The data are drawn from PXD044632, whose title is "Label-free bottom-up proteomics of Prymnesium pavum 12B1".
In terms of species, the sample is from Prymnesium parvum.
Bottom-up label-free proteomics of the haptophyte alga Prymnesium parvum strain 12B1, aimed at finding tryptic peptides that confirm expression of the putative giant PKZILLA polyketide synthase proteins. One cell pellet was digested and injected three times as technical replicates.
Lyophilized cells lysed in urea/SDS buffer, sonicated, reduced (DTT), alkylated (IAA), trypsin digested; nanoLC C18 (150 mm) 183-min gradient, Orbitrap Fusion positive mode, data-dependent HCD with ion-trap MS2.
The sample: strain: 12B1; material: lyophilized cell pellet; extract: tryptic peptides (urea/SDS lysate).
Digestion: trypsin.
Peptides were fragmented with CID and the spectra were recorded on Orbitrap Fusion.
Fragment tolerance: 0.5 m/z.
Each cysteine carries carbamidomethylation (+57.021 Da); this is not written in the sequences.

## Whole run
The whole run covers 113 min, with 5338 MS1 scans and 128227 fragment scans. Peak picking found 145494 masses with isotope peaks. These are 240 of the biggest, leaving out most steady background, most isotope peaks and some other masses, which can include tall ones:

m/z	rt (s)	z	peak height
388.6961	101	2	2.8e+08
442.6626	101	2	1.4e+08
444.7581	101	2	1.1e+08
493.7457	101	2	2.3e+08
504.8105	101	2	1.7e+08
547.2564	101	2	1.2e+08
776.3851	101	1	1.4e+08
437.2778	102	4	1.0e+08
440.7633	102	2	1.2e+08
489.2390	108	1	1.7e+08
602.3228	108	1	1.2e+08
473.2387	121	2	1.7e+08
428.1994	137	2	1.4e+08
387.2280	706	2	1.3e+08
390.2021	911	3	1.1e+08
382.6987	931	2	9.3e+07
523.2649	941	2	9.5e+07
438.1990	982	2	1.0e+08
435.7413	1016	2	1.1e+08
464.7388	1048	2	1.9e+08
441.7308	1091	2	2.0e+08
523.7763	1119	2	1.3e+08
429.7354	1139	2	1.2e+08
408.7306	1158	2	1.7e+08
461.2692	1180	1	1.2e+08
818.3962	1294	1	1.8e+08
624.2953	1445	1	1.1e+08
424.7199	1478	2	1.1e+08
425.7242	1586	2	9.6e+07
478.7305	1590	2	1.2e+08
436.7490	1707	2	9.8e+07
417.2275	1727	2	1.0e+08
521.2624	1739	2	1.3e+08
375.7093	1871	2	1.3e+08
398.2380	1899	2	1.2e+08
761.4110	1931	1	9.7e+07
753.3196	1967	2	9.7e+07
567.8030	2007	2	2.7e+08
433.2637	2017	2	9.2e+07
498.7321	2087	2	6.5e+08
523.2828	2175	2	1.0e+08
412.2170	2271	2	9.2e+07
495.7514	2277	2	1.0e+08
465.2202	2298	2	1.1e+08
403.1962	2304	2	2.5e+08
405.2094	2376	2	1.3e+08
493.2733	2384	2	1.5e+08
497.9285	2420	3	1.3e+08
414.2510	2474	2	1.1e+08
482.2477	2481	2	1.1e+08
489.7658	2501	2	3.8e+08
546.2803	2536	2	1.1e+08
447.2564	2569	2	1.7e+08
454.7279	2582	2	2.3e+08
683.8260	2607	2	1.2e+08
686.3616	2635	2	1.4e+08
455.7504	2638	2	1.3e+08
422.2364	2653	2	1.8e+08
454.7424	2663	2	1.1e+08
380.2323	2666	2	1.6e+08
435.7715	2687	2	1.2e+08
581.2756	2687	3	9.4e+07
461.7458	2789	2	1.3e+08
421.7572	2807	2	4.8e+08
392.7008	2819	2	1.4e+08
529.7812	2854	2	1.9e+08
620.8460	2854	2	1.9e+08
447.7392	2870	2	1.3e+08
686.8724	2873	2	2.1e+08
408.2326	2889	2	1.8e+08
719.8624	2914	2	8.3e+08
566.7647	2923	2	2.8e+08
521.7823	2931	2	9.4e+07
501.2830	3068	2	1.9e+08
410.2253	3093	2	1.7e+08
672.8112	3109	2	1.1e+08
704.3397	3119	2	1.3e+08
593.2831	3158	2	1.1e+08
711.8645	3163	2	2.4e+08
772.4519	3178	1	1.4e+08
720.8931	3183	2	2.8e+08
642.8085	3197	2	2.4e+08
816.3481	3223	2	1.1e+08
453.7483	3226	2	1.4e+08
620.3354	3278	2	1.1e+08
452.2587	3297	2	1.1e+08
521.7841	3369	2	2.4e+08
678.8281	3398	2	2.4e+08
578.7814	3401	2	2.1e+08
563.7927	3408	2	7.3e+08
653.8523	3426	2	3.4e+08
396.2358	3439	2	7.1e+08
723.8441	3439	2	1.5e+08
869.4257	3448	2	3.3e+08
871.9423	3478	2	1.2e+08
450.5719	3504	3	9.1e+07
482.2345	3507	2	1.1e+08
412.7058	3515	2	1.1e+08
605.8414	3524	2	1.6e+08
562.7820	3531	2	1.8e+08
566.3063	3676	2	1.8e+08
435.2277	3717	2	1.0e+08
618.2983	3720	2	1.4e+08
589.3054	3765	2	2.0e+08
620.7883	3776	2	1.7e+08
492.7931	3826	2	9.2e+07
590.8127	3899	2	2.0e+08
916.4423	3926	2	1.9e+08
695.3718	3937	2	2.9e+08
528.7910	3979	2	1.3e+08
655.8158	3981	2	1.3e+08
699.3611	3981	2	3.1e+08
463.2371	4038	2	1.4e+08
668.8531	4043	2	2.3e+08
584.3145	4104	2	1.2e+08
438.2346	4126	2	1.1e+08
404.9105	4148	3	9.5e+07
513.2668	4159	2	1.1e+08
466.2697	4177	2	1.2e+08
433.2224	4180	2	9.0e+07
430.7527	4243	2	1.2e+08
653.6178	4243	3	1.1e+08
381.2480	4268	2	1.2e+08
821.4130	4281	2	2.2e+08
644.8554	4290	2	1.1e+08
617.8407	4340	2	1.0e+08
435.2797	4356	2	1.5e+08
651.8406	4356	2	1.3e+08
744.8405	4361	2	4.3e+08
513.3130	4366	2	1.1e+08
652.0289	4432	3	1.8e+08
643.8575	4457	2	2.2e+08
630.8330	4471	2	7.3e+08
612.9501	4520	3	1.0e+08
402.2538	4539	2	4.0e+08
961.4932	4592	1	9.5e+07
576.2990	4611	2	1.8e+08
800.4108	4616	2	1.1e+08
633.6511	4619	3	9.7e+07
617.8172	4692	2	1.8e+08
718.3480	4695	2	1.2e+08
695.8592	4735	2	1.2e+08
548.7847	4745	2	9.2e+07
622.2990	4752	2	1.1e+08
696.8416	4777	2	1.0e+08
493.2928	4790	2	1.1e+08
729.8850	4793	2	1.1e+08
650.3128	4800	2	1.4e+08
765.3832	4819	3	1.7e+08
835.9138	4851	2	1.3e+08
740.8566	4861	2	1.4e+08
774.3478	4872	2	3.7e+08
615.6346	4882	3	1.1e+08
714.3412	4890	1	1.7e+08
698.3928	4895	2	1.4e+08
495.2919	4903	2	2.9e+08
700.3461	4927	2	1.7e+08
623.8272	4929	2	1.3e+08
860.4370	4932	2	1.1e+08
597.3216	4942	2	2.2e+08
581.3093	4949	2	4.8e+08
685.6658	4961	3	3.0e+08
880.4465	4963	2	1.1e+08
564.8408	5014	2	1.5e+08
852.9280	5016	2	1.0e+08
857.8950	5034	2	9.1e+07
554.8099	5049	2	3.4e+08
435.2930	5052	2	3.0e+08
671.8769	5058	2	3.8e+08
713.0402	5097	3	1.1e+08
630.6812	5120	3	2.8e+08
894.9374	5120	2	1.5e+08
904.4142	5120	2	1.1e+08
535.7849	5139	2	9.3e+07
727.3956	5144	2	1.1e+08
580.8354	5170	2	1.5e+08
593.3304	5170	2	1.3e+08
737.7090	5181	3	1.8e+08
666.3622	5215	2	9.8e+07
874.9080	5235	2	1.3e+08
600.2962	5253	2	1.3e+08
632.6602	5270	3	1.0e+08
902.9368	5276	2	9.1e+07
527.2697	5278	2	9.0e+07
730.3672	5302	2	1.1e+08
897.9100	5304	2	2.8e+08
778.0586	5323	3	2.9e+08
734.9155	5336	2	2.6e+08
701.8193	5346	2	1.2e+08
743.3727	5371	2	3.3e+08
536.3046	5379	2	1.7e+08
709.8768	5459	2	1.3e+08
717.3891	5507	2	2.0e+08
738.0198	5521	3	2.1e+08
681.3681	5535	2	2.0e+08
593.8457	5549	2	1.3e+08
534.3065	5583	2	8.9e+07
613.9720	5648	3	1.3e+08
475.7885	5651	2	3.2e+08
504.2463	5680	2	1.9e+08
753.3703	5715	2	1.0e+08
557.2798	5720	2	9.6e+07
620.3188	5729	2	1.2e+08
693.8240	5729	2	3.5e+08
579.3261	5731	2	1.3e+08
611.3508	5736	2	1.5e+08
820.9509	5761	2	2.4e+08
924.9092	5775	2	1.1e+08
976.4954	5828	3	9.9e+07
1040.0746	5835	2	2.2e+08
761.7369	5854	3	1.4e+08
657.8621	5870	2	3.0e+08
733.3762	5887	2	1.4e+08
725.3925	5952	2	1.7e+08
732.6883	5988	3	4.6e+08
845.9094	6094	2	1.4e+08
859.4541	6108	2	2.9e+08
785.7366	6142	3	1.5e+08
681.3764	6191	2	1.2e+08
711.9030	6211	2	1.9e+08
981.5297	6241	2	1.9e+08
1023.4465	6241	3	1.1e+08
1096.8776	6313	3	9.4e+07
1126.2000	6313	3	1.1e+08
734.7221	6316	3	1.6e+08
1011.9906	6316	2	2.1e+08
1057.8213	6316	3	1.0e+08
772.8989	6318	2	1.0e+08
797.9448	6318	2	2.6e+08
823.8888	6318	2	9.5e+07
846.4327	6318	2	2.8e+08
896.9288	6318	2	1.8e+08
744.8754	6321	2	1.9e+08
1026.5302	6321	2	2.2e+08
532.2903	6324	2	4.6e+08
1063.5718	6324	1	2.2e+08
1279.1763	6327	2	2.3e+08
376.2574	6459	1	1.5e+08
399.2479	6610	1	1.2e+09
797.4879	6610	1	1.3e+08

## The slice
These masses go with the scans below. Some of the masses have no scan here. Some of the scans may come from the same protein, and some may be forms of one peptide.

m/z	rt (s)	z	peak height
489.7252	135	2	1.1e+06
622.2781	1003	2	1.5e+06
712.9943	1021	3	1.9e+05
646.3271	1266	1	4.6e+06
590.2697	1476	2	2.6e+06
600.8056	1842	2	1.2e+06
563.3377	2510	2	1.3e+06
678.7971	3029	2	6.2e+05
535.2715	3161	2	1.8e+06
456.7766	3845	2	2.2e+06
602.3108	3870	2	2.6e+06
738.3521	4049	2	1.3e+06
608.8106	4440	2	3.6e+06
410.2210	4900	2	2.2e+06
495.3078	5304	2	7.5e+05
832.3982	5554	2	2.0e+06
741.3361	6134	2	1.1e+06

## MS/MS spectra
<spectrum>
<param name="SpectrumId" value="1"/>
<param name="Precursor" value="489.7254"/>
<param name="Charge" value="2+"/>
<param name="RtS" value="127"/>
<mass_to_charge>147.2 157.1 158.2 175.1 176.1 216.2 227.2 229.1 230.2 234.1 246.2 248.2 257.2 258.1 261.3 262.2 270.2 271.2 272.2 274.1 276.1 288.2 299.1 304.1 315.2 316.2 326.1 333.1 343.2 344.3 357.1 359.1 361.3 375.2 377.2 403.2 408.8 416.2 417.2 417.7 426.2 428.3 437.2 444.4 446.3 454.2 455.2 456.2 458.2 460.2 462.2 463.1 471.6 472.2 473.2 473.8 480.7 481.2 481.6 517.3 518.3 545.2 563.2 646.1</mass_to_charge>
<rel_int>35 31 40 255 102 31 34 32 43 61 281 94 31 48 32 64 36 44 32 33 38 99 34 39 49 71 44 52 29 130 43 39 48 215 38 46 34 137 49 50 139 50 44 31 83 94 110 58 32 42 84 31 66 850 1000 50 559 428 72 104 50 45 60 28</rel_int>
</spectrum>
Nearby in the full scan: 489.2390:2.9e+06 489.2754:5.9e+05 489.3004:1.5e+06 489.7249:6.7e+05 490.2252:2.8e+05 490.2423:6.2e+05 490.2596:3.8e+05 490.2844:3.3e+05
Peptide: SGTSETPGSR, probability 0.99
From: SSD domain-containing protein (AB1Y20_022003, A0AB34JIC5)
Ion assignments: 480.7 is precursor-H2O 2+, 246.2 is b3, 175.1 is y1, 416.2 is y4, 517.3 is y5, 462.2 is b5, 446.3 is y9 2+, 262.2 is y2, 563.2 is b6, 333.1 is b4, 315.2 is b4-H2O, 417.2 is y4 iso1, 463.1 is b5 iso1, 157.1 is y1-H2O

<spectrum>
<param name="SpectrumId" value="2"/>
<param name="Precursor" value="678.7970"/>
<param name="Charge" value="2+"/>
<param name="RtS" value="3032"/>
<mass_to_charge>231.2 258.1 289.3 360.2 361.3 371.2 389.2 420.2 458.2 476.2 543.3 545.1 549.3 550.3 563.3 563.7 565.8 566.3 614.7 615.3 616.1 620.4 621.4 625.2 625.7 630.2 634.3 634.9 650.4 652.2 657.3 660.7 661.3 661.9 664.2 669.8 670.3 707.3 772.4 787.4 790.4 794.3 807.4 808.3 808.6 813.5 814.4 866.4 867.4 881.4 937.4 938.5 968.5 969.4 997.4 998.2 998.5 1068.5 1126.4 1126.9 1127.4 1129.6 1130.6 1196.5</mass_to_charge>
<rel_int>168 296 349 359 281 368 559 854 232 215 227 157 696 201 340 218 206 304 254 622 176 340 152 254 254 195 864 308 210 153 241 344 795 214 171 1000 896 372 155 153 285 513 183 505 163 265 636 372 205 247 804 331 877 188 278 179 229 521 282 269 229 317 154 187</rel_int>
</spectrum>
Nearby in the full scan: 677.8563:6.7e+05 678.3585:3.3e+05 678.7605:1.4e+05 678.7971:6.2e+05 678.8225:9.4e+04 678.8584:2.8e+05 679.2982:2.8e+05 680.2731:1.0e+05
Peptide: SSTISSSSAEMQAA, probability 0.99
From: SSD domain-containing protein (AB1Y20_022003, A0AB34JIC5)
Ion assignments: 669.8 is precursor-H2O 2+, 968.5 is y10, 420.2 is y4, 937.4 is b10, 549.3 is y5, 389.2 is b4, 1068.5 is b11, 794.3 is y8, 808.3 is b9, 707.3 is y7, 371.2 is b4-H2O, 289.3 is y3, 563.3 is b6, 620.4 is y6, 938.5 is b10 iso1, 258.1 is b3-H2O, 790.4 is b9-H2O, 881.4 is y9, 458.2 is b5-H2O, 476.2 is b5, 650.4 is b7, 550.3 is y5 iso1, 969.4 is y10 iso1, 1196.5 is b12, 621.4 is y6 iso1

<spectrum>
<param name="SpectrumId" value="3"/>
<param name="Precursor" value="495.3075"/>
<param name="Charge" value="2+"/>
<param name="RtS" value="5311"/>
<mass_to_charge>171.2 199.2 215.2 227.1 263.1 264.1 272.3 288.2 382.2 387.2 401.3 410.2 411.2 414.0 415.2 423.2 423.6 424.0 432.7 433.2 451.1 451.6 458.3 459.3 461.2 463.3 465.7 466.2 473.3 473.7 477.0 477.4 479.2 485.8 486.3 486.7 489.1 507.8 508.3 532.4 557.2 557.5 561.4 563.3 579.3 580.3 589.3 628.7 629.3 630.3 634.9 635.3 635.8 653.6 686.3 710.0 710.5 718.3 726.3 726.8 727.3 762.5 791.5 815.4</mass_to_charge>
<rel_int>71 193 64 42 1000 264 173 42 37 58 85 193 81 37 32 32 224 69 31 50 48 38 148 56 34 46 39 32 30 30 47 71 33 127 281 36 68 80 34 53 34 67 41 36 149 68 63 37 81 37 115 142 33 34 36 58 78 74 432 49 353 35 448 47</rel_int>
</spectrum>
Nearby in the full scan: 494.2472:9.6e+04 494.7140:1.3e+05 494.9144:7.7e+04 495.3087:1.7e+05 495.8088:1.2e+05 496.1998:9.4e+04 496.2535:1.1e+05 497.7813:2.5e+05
Peptide: VVSFVALVR, probability 0.98
From: SSD domain-containing protein (AB1Y20_022003, A0AB34JIC5)
Ion assignments: 791.5 is y7, 486.3 is precursor-H2O 2+, 199.2 is b2, 458.3 is y4, 171.2 is a2, 387.2 is y3, 459.3 is y4 iso1, 532.4 is b5, 433.2 is b4, 815.4 is b8

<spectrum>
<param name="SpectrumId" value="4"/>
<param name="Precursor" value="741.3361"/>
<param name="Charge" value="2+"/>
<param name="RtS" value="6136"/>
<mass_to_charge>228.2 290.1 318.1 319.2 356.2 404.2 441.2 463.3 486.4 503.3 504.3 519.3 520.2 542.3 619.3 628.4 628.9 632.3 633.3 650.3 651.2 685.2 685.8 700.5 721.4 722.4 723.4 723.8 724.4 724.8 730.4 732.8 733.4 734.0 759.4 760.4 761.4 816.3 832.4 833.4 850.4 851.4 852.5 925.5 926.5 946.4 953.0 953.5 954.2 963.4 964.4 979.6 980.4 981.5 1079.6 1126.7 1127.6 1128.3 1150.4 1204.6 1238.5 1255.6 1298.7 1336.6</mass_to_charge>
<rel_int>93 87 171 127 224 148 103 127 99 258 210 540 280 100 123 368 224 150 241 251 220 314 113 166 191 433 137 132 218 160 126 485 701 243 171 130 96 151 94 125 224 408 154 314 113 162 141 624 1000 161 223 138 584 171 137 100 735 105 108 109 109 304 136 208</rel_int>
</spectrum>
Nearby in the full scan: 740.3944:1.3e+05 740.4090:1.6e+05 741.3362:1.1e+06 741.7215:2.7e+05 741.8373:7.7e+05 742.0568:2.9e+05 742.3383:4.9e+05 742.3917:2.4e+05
Peptide: LNQFEEAMDAWK, probability 0.99
From: UDP-N-acetylglucosamine--peptide N-acetylglucosaminyltransferase SPINDLY (AB1Y20_001486, A0AB34K8I6)
Ion assignments: 519.3 is y4, 685.2 is y11 2+, 503.3 is b4, 650.3 is y5, 633.3 is y5-NH3, 356.2 is b3, 850.4 is y7, 721.4 is y6, 946.4 is b8-NH3, 963.4 is b8, 632.3 is b5, 404.2 is y3, 833.4 is y7-NH3, 832.4 is b7, 228.2 is b2

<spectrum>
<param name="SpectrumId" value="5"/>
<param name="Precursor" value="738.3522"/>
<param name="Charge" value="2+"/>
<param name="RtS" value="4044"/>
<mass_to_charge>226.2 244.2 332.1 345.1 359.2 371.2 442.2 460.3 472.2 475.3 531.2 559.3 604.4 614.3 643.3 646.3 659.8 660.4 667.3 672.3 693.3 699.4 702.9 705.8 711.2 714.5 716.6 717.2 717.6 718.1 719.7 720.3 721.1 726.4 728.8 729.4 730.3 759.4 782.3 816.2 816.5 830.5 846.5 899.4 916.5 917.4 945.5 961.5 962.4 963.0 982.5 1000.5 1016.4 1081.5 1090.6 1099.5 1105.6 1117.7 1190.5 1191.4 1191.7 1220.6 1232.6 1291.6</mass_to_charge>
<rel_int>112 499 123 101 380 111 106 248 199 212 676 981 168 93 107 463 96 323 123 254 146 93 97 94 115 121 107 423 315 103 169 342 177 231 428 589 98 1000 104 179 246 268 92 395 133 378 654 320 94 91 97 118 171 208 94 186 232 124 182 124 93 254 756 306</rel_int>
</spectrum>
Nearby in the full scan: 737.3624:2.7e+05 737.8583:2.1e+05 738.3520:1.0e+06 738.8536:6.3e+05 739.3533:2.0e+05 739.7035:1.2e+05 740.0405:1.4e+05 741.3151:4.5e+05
Peptide: ALADCDASISIDPK, probability 0.99
From: UDP-N-acetylglucosamine--peptide N-acetylglucosaminyltransferase SPINDLY (AB1Y20_001486, A0AB34K8I6)
Ion assignments: 759.4 is y7, 559.3 is y5, 1232.6 is b12, 531.2 is b5, 945.5 is y9, 729.4 is precursor-H2O 2+, 244.2 is y2, 646.3 is b6, 717.2 is b7, 899.4 is b9-H2O, 359.2 is y3, 917.4 is b9, 1291.6 is y12, 830.5 is y8, 672.3 is y6, 1220.6 is y11, 1105.6 is y10, 472.2 is y4, 1099.5 is b11-H2O, 1117.7 is b11, 226.2 is y2-H2O, 371.2 is b4, 702.9 is y13 2+, 699.4 is b7-H2O

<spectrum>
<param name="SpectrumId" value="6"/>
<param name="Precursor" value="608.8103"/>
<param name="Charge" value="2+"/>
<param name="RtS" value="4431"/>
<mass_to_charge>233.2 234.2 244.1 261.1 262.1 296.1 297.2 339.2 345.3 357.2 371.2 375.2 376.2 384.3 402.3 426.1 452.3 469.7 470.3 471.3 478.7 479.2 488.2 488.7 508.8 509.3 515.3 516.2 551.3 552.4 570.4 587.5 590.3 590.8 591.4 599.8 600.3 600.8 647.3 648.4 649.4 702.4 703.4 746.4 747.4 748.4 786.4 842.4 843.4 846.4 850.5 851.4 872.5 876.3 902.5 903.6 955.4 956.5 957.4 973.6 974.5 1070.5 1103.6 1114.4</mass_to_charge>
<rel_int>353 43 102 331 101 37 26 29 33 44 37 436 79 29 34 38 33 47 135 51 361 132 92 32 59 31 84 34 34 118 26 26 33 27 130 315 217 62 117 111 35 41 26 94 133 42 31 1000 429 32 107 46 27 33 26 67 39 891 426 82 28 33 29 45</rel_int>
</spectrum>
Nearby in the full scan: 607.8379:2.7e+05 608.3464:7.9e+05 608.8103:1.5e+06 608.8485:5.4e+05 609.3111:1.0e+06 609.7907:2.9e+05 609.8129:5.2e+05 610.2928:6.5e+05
Peptide: LFNPDDLGTPK, probability 0.99
From: SSD domain-containing protein (AB1Y20_022003, A0AB34JIC5)
Ion assignments: 842.4 is y8, 956.5 is y9, 375.2 is b3, 843.4 is y8 iso1, 957.4 is y9 iso1, 478.7 is y9 2+, 233.2 is a2, 261.1 is b2, 599.8 is precursor-H2O 2+, 552.4 is y10 2+, 244.1 is y2, 515.3 is y5, 973.6 is b9, 376.2 is b3 iso1, 357.2 is b3-H2O, 702.4 is b6, 955.4 is b9-H2O, 516.2 is y5 iso1, 402.3 is y4, 1070.5 is b10, 345.3 is y3, 1103.6 is y10, 384.3 is y4-H2O, 974.5 is b9 iso1, 872.5 is b8

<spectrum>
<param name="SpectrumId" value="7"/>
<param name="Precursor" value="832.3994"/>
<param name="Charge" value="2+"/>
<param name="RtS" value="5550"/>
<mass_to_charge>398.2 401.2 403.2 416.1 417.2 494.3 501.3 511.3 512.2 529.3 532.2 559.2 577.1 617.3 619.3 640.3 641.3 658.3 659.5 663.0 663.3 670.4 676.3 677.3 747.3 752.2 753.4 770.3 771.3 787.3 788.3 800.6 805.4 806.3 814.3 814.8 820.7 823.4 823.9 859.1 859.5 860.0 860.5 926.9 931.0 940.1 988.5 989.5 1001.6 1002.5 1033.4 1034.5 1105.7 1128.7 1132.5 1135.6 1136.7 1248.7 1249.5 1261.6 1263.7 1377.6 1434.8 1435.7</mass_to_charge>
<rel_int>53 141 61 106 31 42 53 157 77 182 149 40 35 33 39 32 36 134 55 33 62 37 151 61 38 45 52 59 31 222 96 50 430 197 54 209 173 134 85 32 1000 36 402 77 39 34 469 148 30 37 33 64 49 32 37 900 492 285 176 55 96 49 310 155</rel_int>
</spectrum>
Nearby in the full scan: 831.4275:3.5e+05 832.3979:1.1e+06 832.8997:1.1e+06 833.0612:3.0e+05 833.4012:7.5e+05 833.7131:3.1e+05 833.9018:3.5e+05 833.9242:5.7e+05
Peptide: TQGEIFEPVMEEVR, probability 0.99
From: UDP-N-acetylglucosamine--peptide N-acetylglucosaminyltransferase SPINDLY (AB1Y20_001486, A0AB34K8I6)
Ion assignments: 859.5 is y7, 1135.6 is y9, 1136.7 is y9 iso1, 988.5 is y8, 805.4 is b7, 1434.8 is y12, 1248.7 is y10, 787.3 is b7-H2O, 806.3 is b7 iso1, 529.3 is b5, 1249.5 is y10 iso1, 511.3 is b5-H2O, 1435.7 is y12 iso1, 676.3 is b6, 532.2 is y4, 989.5 is y8 iso1, 823.4 is precursor-H2O 2+, 658.3 is b6-H2O, 416.1 is b4, 663.3 is y5, 403.2 is y3, 677.3 is b6 iso1, 1261.6 is b11, 398.2 is b4-H2O, 501.3 is a5, 1132.5 is b10, 417.2 is b4 iso1, 1001.6 is b9

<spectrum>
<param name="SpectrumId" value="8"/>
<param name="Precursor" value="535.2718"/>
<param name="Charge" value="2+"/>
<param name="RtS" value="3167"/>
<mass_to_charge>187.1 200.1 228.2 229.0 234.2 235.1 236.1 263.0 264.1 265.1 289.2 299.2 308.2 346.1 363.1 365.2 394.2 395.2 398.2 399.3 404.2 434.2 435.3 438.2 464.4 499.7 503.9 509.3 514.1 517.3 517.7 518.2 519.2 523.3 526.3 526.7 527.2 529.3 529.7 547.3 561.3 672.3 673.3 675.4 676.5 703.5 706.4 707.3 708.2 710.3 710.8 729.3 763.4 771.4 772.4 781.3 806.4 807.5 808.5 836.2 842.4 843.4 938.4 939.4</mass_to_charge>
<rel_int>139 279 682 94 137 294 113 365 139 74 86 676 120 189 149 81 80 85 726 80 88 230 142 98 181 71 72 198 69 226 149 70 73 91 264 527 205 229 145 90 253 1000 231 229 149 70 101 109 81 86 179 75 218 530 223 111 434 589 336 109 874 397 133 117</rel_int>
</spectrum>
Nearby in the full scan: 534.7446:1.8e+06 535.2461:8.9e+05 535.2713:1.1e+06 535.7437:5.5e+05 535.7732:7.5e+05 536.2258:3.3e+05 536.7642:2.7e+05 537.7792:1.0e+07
Peptide: NLAVYYGNR, probability 0.99
From: UDP-N-acetylglucosamine--peptide N-acetylglucosaminyltransferase SPINDLY (AB1Y20_001486, A0AB34K8I6)
Ion assignments: 672.3 is y5, 842.4 is y7, 398.2 is b4, 228.2 is b2, 299.2 is b3, 771.4 is y6, 526.7 is precursor-H2O 2+, 843.4 is y7 iso1, 200.1 is a2, 561.3 is b5, 673.3 is y5 iso1, 772.4 is y6 iso1, 763.4 is b7-H2O, 509.3 is y4, 346.1 is y3, 781.3 is b7, 707.3 is b6-NH3, 706.4 is b6-H2O, 289.2 is y2, 399.3 is b4 iso1

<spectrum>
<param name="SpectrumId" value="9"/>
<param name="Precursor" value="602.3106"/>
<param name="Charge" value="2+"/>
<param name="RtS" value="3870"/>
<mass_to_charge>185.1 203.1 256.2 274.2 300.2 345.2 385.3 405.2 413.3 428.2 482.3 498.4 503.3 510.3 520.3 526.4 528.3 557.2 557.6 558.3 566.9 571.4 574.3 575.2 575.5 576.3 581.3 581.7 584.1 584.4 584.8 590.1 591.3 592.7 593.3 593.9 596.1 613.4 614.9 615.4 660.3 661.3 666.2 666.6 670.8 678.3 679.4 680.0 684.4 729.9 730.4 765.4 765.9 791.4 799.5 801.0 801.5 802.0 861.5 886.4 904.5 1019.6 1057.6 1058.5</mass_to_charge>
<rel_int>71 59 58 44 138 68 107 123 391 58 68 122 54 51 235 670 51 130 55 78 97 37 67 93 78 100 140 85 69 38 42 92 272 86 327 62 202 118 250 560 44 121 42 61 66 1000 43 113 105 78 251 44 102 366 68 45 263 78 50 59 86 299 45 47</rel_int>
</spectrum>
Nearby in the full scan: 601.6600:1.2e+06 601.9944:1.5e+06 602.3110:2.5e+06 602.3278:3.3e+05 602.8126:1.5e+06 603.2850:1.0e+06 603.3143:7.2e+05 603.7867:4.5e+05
Peptide: AIDLLSADSGNK, probability 0.99
From: UDP-N-acetylglucosamine--peptide N-acetylglucosaminyltransferase SPINDLY (AB1Y20_001486, A0AB34K8I6)
Ion assignments: 678.3 is y7, 526.4 is b5, 413.3 is b4, 791.4 is y8, 593.3 is precursor-H2O 2+, 1019.6 is y10, 591.3 is y6, 520.3 is y5, 300.2 is b3, 405.2 is y4, 498.4 is a5, 661.3 is y7-NH3, 613.4 is b6, 385.3 is a4, 684.4 is b7, 566.9 is y11 2+, 904.5 is y9, 185.1 is b2, 799.5 is b8, 574.3 is y6-NH3, 666.6 is b7-H2O, 503.3 is y5-NH3, 510.3 is y10 2+, 1057.6 is b11, 660.3 is y7-H2O, 679.4 is y7 iso1

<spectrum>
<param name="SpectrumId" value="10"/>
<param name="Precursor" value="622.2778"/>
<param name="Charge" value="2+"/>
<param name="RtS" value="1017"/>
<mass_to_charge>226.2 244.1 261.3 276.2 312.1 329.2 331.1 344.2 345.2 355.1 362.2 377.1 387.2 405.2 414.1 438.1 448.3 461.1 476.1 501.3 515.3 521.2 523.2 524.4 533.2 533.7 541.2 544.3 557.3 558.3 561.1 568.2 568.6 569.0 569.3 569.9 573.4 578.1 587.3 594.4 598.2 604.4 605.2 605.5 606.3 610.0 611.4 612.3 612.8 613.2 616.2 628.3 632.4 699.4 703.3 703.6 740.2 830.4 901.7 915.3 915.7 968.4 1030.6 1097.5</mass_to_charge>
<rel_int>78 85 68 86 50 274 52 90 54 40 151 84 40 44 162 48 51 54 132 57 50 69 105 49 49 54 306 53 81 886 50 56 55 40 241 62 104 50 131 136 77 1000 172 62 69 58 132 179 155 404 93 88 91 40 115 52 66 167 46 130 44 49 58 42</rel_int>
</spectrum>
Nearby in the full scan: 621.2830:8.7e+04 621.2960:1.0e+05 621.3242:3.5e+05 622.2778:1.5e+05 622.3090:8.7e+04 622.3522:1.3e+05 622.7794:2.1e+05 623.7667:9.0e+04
Peptide: AAAEASDSPDPGR, probability 0.99
From: UDP-N-acetylglucosamine--peptide N-acetylglucosaminyltransferase SPINDLY (AB1Y20_001486, A0AB34K8I6)
Ion assignments: 613.2 is precursor-H2O 2+, 541.2 is y5, 329.2 is y3, 830.4 is y8, 414.1 is b5, 915.3 is b10, 703.3 is b8, 523.2 is y5-H2O, 616.2 is b7, 628.3 is y6, 598.2 is b7-H2O, 1030.6 is y10, 501.3 is b6, 312.1 is y3-NH3

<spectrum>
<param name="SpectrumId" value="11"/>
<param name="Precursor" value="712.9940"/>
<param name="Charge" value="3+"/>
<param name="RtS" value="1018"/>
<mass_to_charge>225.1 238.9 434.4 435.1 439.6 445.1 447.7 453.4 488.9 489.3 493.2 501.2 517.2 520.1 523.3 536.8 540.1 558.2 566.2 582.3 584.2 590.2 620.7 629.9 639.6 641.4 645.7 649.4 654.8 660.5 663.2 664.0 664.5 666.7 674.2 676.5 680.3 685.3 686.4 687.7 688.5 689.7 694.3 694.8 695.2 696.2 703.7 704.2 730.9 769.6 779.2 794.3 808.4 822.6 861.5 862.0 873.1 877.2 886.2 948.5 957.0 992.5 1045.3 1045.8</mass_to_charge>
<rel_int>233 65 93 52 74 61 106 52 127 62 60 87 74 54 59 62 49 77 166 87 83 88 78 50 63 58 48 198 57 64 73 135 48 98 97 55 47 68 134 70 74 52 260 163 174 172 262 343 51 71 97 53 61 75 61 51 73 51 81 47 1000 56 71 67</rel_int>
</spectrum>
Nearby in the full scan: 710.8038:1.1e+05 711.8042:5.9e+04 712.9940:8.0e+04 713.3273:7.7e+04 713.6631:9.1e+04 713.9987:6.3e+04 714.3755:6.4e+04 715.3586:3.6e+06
Peptide: SHPAPASAASSGAPADDKGDEAK, probability 0.90
From: STI1 domain-containing protein (AB1Y20_022879, A0AB34JEM0)
Ion assignments: 957.0 is y21 2+, 225.1 is b2, 674.2 is y14 2+, 501.2 is y5-H2O, 688.5 is b16 2+, 873.1 is y19 2+, 948.5 is y9

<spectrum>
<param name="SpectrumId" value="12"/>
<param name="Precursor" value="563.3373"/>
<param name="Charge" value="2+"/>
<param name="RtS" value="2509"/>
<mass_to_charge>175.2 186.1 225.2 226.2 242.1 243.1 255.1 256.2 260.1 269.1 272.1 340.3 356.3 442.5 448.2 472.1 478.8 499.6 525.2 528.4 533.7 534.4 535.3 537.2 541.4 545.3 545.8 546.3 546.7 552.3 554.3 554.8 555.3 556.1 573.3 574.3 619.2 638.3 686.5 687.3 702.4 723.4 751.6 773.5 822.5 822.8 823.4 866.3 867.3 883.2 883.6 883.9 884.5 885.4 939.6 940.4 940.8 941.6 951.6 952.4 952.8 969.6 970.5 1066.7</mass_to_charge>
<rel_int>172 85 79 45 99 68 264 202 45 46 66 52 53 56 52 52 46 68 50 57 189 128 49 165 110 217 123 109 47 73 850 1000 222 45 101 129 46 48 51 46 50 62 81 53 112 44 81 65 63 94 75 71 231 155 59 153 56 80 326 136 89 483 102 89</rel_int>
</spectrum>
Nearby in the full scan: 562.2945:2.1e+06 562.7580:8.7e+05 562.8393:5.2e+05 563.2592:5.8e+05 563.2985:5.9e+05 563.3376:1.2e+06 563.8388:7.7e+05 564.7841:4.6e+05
Peptide: RPVATILAER, probability 0.99
From: UDP-N-acetylglucosamine--peptide N-acetylglucosaminyltransferase SPINDLY (AB1Y20_001486, A0AB34K8I6)
Ion assignments: 554.8 is precursor-H2O 2+, 969.6 is y9, 951.6 is b9, 175.2 is y1, 952.4 is b9 iso1, 822.5 is b8, 970.5 is y9 iso1, 751.6 is b7, 773.5 is y7, 702.4 is y6, 525.2 is b5, 638.3 is b6

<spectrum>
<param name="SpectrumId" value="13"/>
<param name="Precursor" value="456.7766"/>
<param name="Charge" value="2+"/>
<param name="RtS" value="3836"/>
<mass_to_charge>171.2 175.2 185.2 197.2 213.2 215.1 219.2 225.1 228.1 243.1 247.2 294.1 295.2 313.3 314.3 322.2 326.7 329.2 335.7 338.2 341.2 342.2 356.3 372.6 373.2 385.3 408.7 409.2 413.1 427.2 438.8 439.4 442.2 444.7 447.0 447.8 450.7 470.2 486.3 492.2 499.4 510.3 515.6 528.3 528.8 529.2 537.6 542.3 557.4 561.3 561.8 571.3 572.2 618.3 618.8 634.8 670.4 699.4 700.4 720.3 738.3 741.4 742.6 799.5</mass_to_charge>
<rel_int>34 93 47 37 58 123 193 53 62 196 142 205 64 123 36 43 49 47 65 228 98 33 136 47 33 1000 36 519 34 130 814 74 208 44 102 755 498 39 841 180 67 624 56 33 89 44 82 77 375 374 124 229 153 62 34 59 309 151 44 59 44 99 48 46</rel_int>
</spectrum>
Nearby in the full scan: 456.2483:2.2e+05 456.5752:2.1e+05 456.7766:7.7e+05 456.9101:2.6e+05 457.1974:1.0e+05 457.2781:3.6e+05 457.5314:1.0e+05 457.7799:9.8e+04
Peptide: ELLATPLR, probability 0.99
From: UDP-N-acetylglucosamine--peptide N-acetylglucosaminyltransferase SPINDLY (AB1Y20_001486, A0AB34K8I6)
Ion assignments: 385.3 is y3, 486.3 is y4, 447.8 is precursor-H2O 2+, 510.3 is b5-H2O, 409.2 is b4-H2O, 557.4 is y5, 670.4 is y6, 338.2 is b3-H2O, 243.1 is b2, 356.3 is b3, 427.2 is b4, 215.1 is a2, 175.2 is y1, 335.7 is y6 2+, 720.3 is b7-H2O, 225.1 is b2-H2O, 528.3 is b5

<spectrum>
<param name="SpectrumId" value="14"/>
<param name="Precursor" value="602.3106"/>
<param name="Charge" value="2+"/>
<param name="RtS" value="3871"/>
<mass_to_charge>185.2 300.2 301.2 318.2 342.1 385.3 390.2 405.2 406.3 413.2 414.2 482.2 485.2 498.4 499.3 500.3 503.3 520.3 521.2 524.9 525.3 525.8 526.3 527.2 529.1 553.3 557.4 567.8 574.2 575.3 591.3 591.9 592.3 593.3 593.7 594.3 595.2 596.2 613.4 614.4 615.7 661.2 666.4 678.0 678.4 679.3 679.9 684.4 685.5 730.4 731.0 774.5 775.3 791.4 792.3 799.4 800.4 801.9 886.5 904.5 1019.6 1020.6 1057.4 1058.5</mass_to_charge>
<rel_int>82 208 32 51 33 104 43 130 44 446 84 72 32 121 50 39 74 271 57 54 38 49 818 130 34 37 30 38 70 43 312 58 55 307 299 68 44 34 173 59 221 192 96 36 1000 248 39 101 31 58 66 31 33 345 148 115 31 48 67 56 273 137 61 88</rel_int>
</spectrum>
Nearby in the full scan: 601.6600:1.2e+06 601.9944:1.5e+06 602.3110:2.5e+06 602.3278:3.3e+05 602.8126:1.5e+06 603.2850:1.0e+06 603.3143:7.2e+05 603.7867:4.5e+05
Same precursor as scan 9 and at about the same time. The peaks in common include scan 9's b11, y4, y5, y6, y7, y8, y9 and y10.
Peptide: AIDLLSADSGNK, probability 0.99
From: UDP-N-acetylglucosamine--peptide N-acetylglucosaminyltransferase SPINDLY (AB1Y20_001486, A0AB34K8I6)
Ion assignments: 678.4 is y7, 526.3 is b5, 413.2 is b4, 791.4 is y8, 591.3 is y6, 593.3 is precursor-H2O 2+, 1019.6 is y10, 520.3 is y5, 679.3 is y7 iso1, 300.2 is b3, 661.2 is y7-NH3, 613.4 is b6, 792.3 is y8 iso1, 1020.6 is y10 iso1, 527.2 is b5 iso1, 405.2 is y4, 498.4 is a5, 799.4 is b8, 385.3 is a4, 684.4 is b7, 666.4 is b7-H2O, 414.2 is b4 iso1, 185.2 is b2, 503.3 is y5-NH3, 574.2 is y6-NH3, 1057.4 is b11, 614.4 is b6 iso1, 521.2 is y5 iso1, 904.5 is y9, 318.2 is y3, 406.3 is y4 iso1, 800.4 is b8 iso1, 685.5 is b7 iso1

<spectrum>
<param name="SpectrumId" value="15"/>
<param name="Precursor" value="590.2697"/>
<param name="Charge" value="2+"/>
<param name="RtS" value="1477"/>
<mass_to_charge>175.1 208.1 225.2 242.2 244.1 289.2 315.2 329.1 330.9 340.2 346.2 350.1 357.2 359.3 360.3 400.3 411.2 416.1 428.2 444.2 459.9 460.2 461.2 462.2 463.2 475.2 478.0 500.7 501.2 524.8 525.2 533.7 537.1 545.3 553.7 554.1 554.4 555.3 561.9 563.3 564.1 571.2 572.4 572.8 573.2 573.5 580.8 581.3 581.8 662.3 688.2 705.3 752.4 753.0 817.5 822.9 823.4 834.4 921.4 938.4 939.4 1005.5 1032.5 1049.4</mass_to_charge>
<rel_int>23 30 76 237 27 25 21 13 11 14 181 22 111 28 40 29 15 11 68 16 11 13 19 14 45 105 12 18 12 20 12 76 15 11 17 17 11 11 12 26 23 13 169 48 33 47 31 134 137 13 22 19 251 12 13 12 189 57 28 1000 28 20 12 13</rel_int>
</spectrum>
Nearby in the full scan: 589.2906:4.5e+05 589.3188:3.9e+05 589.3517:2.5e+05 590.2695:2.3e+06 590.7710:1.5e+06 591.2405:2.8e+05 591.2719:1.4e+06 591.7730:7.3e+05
Peptide: LQDAYNEGNR, probability 0.99
From: SSD domain-containing protein (AB1Y20_022003, A0AB34JIC5)
Ion assignments: 938.4 is y8, 752.4 is y6, 242.2 is b2, 823.4 is y7, 346.2 is y3, 572.4 is y5-NH3, 581.3 is precursor-H2O 2+, 357.2 is b3, 475.2 is y4, 533.7 is y9 2+, 225.2 is b2-NH3, 428.2 is b4, 834.4 is b7, 400.3 is a4, 921.4 is y8-NH3, 939.4 is y8 iso1, 563.3 is a5, 289.2 is y2, 175.1 is y1, 688.2 is b6-NH3, 1005.5 is b9, 524.8 is y9-H2O 2+

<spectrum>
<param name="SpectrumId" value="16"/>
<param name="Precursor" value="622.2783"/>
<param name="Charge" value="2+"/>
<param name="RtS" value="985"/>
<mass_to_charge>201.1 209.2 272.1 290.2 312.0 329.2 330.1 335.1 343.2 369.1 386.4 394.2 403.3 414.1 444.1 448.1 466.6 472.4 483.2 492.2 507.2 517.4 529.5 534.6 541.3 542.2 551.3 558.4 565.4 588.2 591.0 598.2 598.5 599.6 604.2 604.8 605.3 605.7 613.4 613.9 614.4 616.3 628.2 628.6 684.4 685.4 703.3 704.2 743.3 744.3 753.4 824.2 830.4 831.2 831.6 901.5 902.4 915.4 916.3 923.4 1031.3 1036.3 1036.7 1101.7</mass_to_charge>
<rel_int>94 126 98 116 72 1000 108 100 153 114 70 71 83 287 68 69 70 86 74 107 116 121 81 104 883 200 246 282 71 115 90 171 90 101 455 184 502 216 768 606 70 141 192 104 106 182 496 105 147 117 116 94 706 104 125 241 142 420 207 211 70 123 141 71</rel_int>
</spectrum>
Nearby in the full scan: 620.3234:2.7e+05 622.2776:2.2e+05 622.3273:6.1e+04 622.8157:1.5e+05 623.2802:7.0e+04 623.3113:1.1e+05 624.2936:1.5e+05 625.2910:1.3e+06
Same precursor as scan 10. Shared peaks include that scan's b5, b7, b8, b10, y3, y5, y6 and y8.
Peptide: AAAEASDSPDPGR, probability 0.99
From: UDP-N-acetylglucosamine--peptide N-acetylglucosaminyltransferase SPINDLY (AB1Y20_001486, A0AB34K8I6)
Ion assignments: 329.2 is y3, 541.3 is y5, 613.4 is precursor-H2O 2+, 830.4 is y8, 703.3 is b8, 915.4 is b10, 414.1 is b5, 551.3 is y11 2+, 901.5 is y9, 916.3 is b10 iso1, 542.2 is y5 iso1, 628.2 is y6, 685.4 is b8-H2O, 343.2 is b4, 743.3 is y7, 902.4 is y9 iso1, 616.3 is b7, 704.2 is b8 iso1, 831.2 is y8 iso1, 483.2 is b6-H2O, 312.0 is y3-NH3, 1101.7 is y11, 386.4 is a5, 444.1 is y4

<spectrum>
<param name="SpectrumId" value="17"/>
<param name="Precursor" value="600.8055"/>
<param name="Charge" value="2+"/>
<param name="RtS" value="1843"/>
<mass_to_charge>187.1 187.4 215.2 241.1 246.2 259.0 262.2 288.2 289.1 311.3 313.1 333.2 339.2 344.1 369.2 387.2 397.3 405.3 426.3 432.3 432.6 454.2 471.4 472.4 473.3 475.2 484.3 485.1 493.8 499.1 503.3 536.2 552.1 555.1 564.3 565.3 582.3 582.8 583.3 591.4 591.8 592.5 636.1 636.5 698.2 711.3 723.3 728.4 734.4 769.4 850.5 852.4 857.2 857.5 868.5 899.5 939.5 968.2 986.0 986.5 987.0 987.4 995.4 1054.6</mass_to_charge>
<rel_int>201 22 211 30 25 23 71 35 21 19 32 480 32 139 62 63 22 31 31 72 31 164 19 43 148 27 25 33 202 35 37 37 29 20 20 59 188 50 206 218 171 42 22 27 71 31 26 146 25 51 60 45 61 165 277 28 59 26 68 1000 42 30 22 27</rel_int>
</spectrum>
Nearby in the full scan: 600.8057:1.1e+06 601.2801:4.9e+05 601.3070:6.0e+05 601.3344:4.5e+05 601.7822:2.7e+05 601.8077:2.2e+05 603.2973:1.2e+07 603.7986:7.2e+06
Peptide: TIEEQPAVADK, probability 0.99
From: Kinesin motor domain-containing protein (AB1Y20_003131, A0AB34JB00)
Ion assignments: 986.5 is y9, 333.2 is y3, 868.5 is b8, 215.2 is b2, 583.3 is b5-H2O or y6-NH3, 493.8 is y9 2+, 187.1 is a2, 582.3 is y6-H2O, 591.8 is precursor-H2O 2+, 857.5 is y8, 473.3 is b4, 728.4 is y7, 344.1 is b3, 432.3 is y4, 262.2 is y2, 850.5 is b8-H2O, 939.5 is b9, 769.4 is b7, 503.3 is y5, 1054.6 is b10

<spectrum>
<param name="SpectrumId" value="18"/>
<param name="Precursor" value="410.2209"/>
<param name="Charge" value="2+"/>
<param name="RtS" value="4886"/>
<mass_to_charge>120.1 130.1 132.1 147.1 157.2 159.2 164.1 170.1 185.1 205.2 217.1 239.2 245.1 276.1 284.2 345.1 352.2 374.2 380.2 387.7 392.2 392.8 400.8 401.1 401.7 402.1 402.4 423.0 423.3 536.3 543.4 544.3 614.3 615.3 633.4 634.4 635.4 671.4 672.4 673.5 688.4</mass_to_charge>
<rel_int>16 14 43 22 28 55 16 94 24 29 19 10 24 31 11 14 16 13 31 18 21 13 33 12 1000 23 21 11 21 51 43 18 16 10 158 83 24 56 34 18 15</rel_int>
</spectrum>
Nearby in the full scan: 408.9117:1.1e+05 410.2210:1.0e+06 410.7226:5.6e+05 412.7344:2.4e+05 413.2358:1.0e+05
Peptide: LACAKEK, probability 0.80
From: Kinesin motor domain-containing protein (AB1Y20_003131, A0AB34JB00), if the peptide is right
Ion assignments: 401.7 is precursor-H2O 2+, 276.1 is y2, 157.2 is a2, 185.1 is b2, 147.1 is y1

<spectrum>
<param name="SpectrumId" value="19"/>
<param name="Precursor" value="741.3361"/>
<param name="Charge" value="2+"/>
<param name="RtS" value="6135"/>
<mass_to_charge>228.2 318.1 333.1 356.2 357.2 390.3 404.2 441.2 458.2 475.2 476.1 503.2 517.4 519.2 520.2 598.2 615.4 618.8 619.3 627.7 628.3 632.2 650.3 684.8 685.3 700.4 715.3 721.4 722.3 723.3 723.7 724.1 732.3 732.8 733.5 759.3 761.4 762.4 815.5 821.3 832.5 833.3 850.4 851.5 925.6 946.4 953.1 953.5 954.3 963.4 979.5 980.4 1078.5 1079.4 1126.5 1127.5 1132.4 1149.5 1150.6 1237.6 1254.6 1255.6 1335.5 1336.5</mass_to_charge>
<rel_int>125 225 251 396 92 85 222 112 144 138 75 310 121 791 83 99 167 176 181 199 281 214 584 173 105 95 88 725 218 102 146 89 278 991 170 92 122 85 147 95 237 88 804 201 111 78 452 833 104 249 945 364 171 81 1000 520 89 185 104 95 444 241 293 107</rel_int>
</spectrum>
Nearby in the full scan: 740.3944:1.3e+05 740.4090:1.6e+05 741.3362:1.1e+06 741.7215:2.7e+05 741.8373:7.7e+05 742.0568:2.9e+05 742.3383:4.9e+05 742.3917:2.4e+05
The same precursor as scan 4 and at about the same time. Shared peaks include that scan's b5, b8, y3, y4, y5, y6, y7 and y11 2+.
Peptide: LNQFEEAMDAWK, probability 0.99
From: UDP-N-acetylglucosamine--peptide N-acetylglucosaminyltransferase SPINDLY (AB1Y20_001486, A0AB34K8I6)
Ion assignments: 1126.5 is y9, 979.5 is y8, 850.4 is y7, 519.2 is y4, 721.4 is y6, 650.3 is y5, 1127.5 is y9 iso1, 1254.6 is y10, 356.2 is b3, 980.4 is y8 iso1, 503.2 is b4, 1335.5 is b11, 732.3 is precursor-H2O 2+, 333.1 is y2, 963.4 is b8, 1255.6 is y10 iso1, 404.2 is y3, 722.3 is y6 iso1, 632.2 is b5, 851.5 is y7 iso1, 627.7 is y10 2+, 1149.5 is b10, 684.8 is y11 2+, 1078.5 is b9, 475.2 is a4, 228.2 is b2, 761.4 is b6, 1336.5 is b11 iso1, 1150.6 is b10 iso1, 357.2 is b3 iso1, 1132.4 is b10-NH3, 520.2 is y4 iso1, 1079.4 is b9 iso1, 946.4 is b8-NH3

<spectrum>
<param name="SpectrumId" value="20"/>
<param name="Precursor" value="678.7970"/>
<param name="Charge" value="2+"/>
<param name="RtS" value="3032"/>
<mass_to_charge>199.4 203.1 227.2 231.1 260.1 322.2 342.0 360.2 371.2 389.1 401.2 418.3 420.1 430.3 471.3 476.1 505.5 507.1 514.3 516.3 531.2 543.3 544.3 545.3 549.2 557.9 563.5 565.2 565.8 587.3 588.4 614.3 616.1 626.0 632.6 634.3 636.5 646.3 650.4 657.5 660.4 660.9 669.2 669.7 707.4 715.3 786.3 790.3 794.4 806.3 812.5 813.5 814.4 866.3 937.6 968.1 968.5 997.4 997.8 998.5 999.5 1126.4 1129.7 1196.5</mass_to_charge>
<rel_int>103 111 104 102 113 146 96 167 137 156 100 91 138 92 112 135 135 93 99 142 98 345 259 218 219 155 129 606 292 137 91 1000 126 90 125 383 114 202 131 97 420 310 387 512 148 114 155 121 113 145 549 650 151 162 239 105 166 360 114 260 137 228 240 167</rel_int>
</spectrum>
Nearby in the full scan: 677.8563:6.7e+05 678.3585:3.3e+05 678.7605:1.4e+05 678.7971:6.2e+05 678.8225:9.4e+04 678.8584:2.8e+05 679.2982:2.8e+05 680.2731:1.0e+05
Same precursor as scan 2 and at about the same time. Shared peaks include that scan's b7, b10, b12, y4, y5, y7, y8 and y10.
Peptide: SSTISSSSAEMQAA, probability 0.99
From: SSD domain-containing protein (AB1Y20_022003, A0AB34JIC5)
Ion assignments: 669.7 is precursor-H2O 2+, 937.6 is b10, 549.2 is y5, 1196.5 is b12, 968.5 is y10, 389.1 is b4, 707.4 is y7, 420.1 is y4, 371.2 is b4-H2O, 476.1 is b5, 650.4 is b7, 794.4 is y8, 531.2 is y5-H2O

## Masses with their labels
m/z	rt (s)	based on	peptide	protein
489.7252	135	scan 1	SGTSETPGSR	SSD domain-containing protein (A0AB34JIC5)
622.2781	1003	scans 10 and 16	AAAEASDSPDPGR	UDP-N-acetylglucosamine--peptide N-acetylglucosaminyltransferase SPINDLY (A0AB34K8I6)
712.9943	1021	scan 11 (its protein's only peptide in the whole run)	SHPAPASAASSGAPADDKGDEAK	STI1 domain-containing protein (A0AB34JEM0) (rests on one peptide)
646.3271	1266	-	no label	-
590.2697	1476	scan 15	LQDAYNEGNR	SSD domain-containing protein (A0AB34JIC5)
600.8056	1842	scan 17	TIEEQPAVADK	Kinesin motor domain-containing protein (A0AB34JB00)
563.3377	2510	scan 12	RPVATILAER	UDP-N-acetylglucosamine--peptide N-acetylglucosaminyltransferase SPINDLY (A0AB34K8I6)
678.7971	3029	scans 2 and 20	SSTISSSSAEMQAA	SSD domain-containing protein (A0AB34JIC5)
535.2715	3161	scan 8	NLAVYYGNR	UDP-N-acetylglucosamine--peptide N-acetylglucosaminyltransferase SPINDLY (A0AB34K8I6)
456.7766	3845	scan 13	ELLATPLR	UDP-N-acetylglucosamine--peptide N-acetylglucosaminyltransferase SPINDLY (A0AB34K8I6)
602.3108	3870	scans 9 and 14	AIDLLSADSGNK	UDP-N-acetylglucosamine--peptide N-acetylglucosaminyltransferase SPINDLY (A0AB34K8I6)
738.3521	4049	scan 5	ALADCDASISIDPK	UDP-N-acetylglucosamine--peptide N-acetylglucosaminyltransferase SPINDLY (A0AB34K8I6)
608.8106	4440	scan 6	LFNPDDLGTPK	SSD domain-containing protein (A0AB34JIC5)
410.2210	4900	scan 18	LACAKEK (uncertain)	Kinesin motor domain-containing protein (A0AB34JB00), if the peptide is right
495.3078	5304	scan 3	VVSFVALVR	SSD domain-containing protein (A0AB34JIC5)
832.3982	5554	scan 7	TQGEIFEPVMEEVR	UDP-N-acetylglucosamine--peptide N-acetylglucosaminyltransferase SPINDLY (A0AB34K8I6)
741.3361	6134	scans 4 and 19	LNQFEEAMDAWK	UDP-N-acetylglucosamine--peptide N-acetylglucosaminyltransferase SPINDLY (A0AB34K8I6)

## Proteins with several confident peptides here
- Scans 1, 2, 3, 6, 15 and 20: 5 peptides of SSD domain-containing protein (AB1Y20_022003, A0AB34JIC5). These scans cover residues 325-333, 403-412, 762-772, 865-874 and 1129-1142 of its 1142 residues.
- Scans 4, 5, 7, 8, 9, 10, 12, 13, 14, 16 and 19: 8 peptides of UDP-N-acetylglucosamine--peptide N-acetylglucosaminyltransferase SPINDLY (AB1Y20_001486, A0AB34K8I6). These scans cover residues 88-108, 121-134, 191-198, 225-234, 256-267, 287-299 and 558-571 of its 588 residues.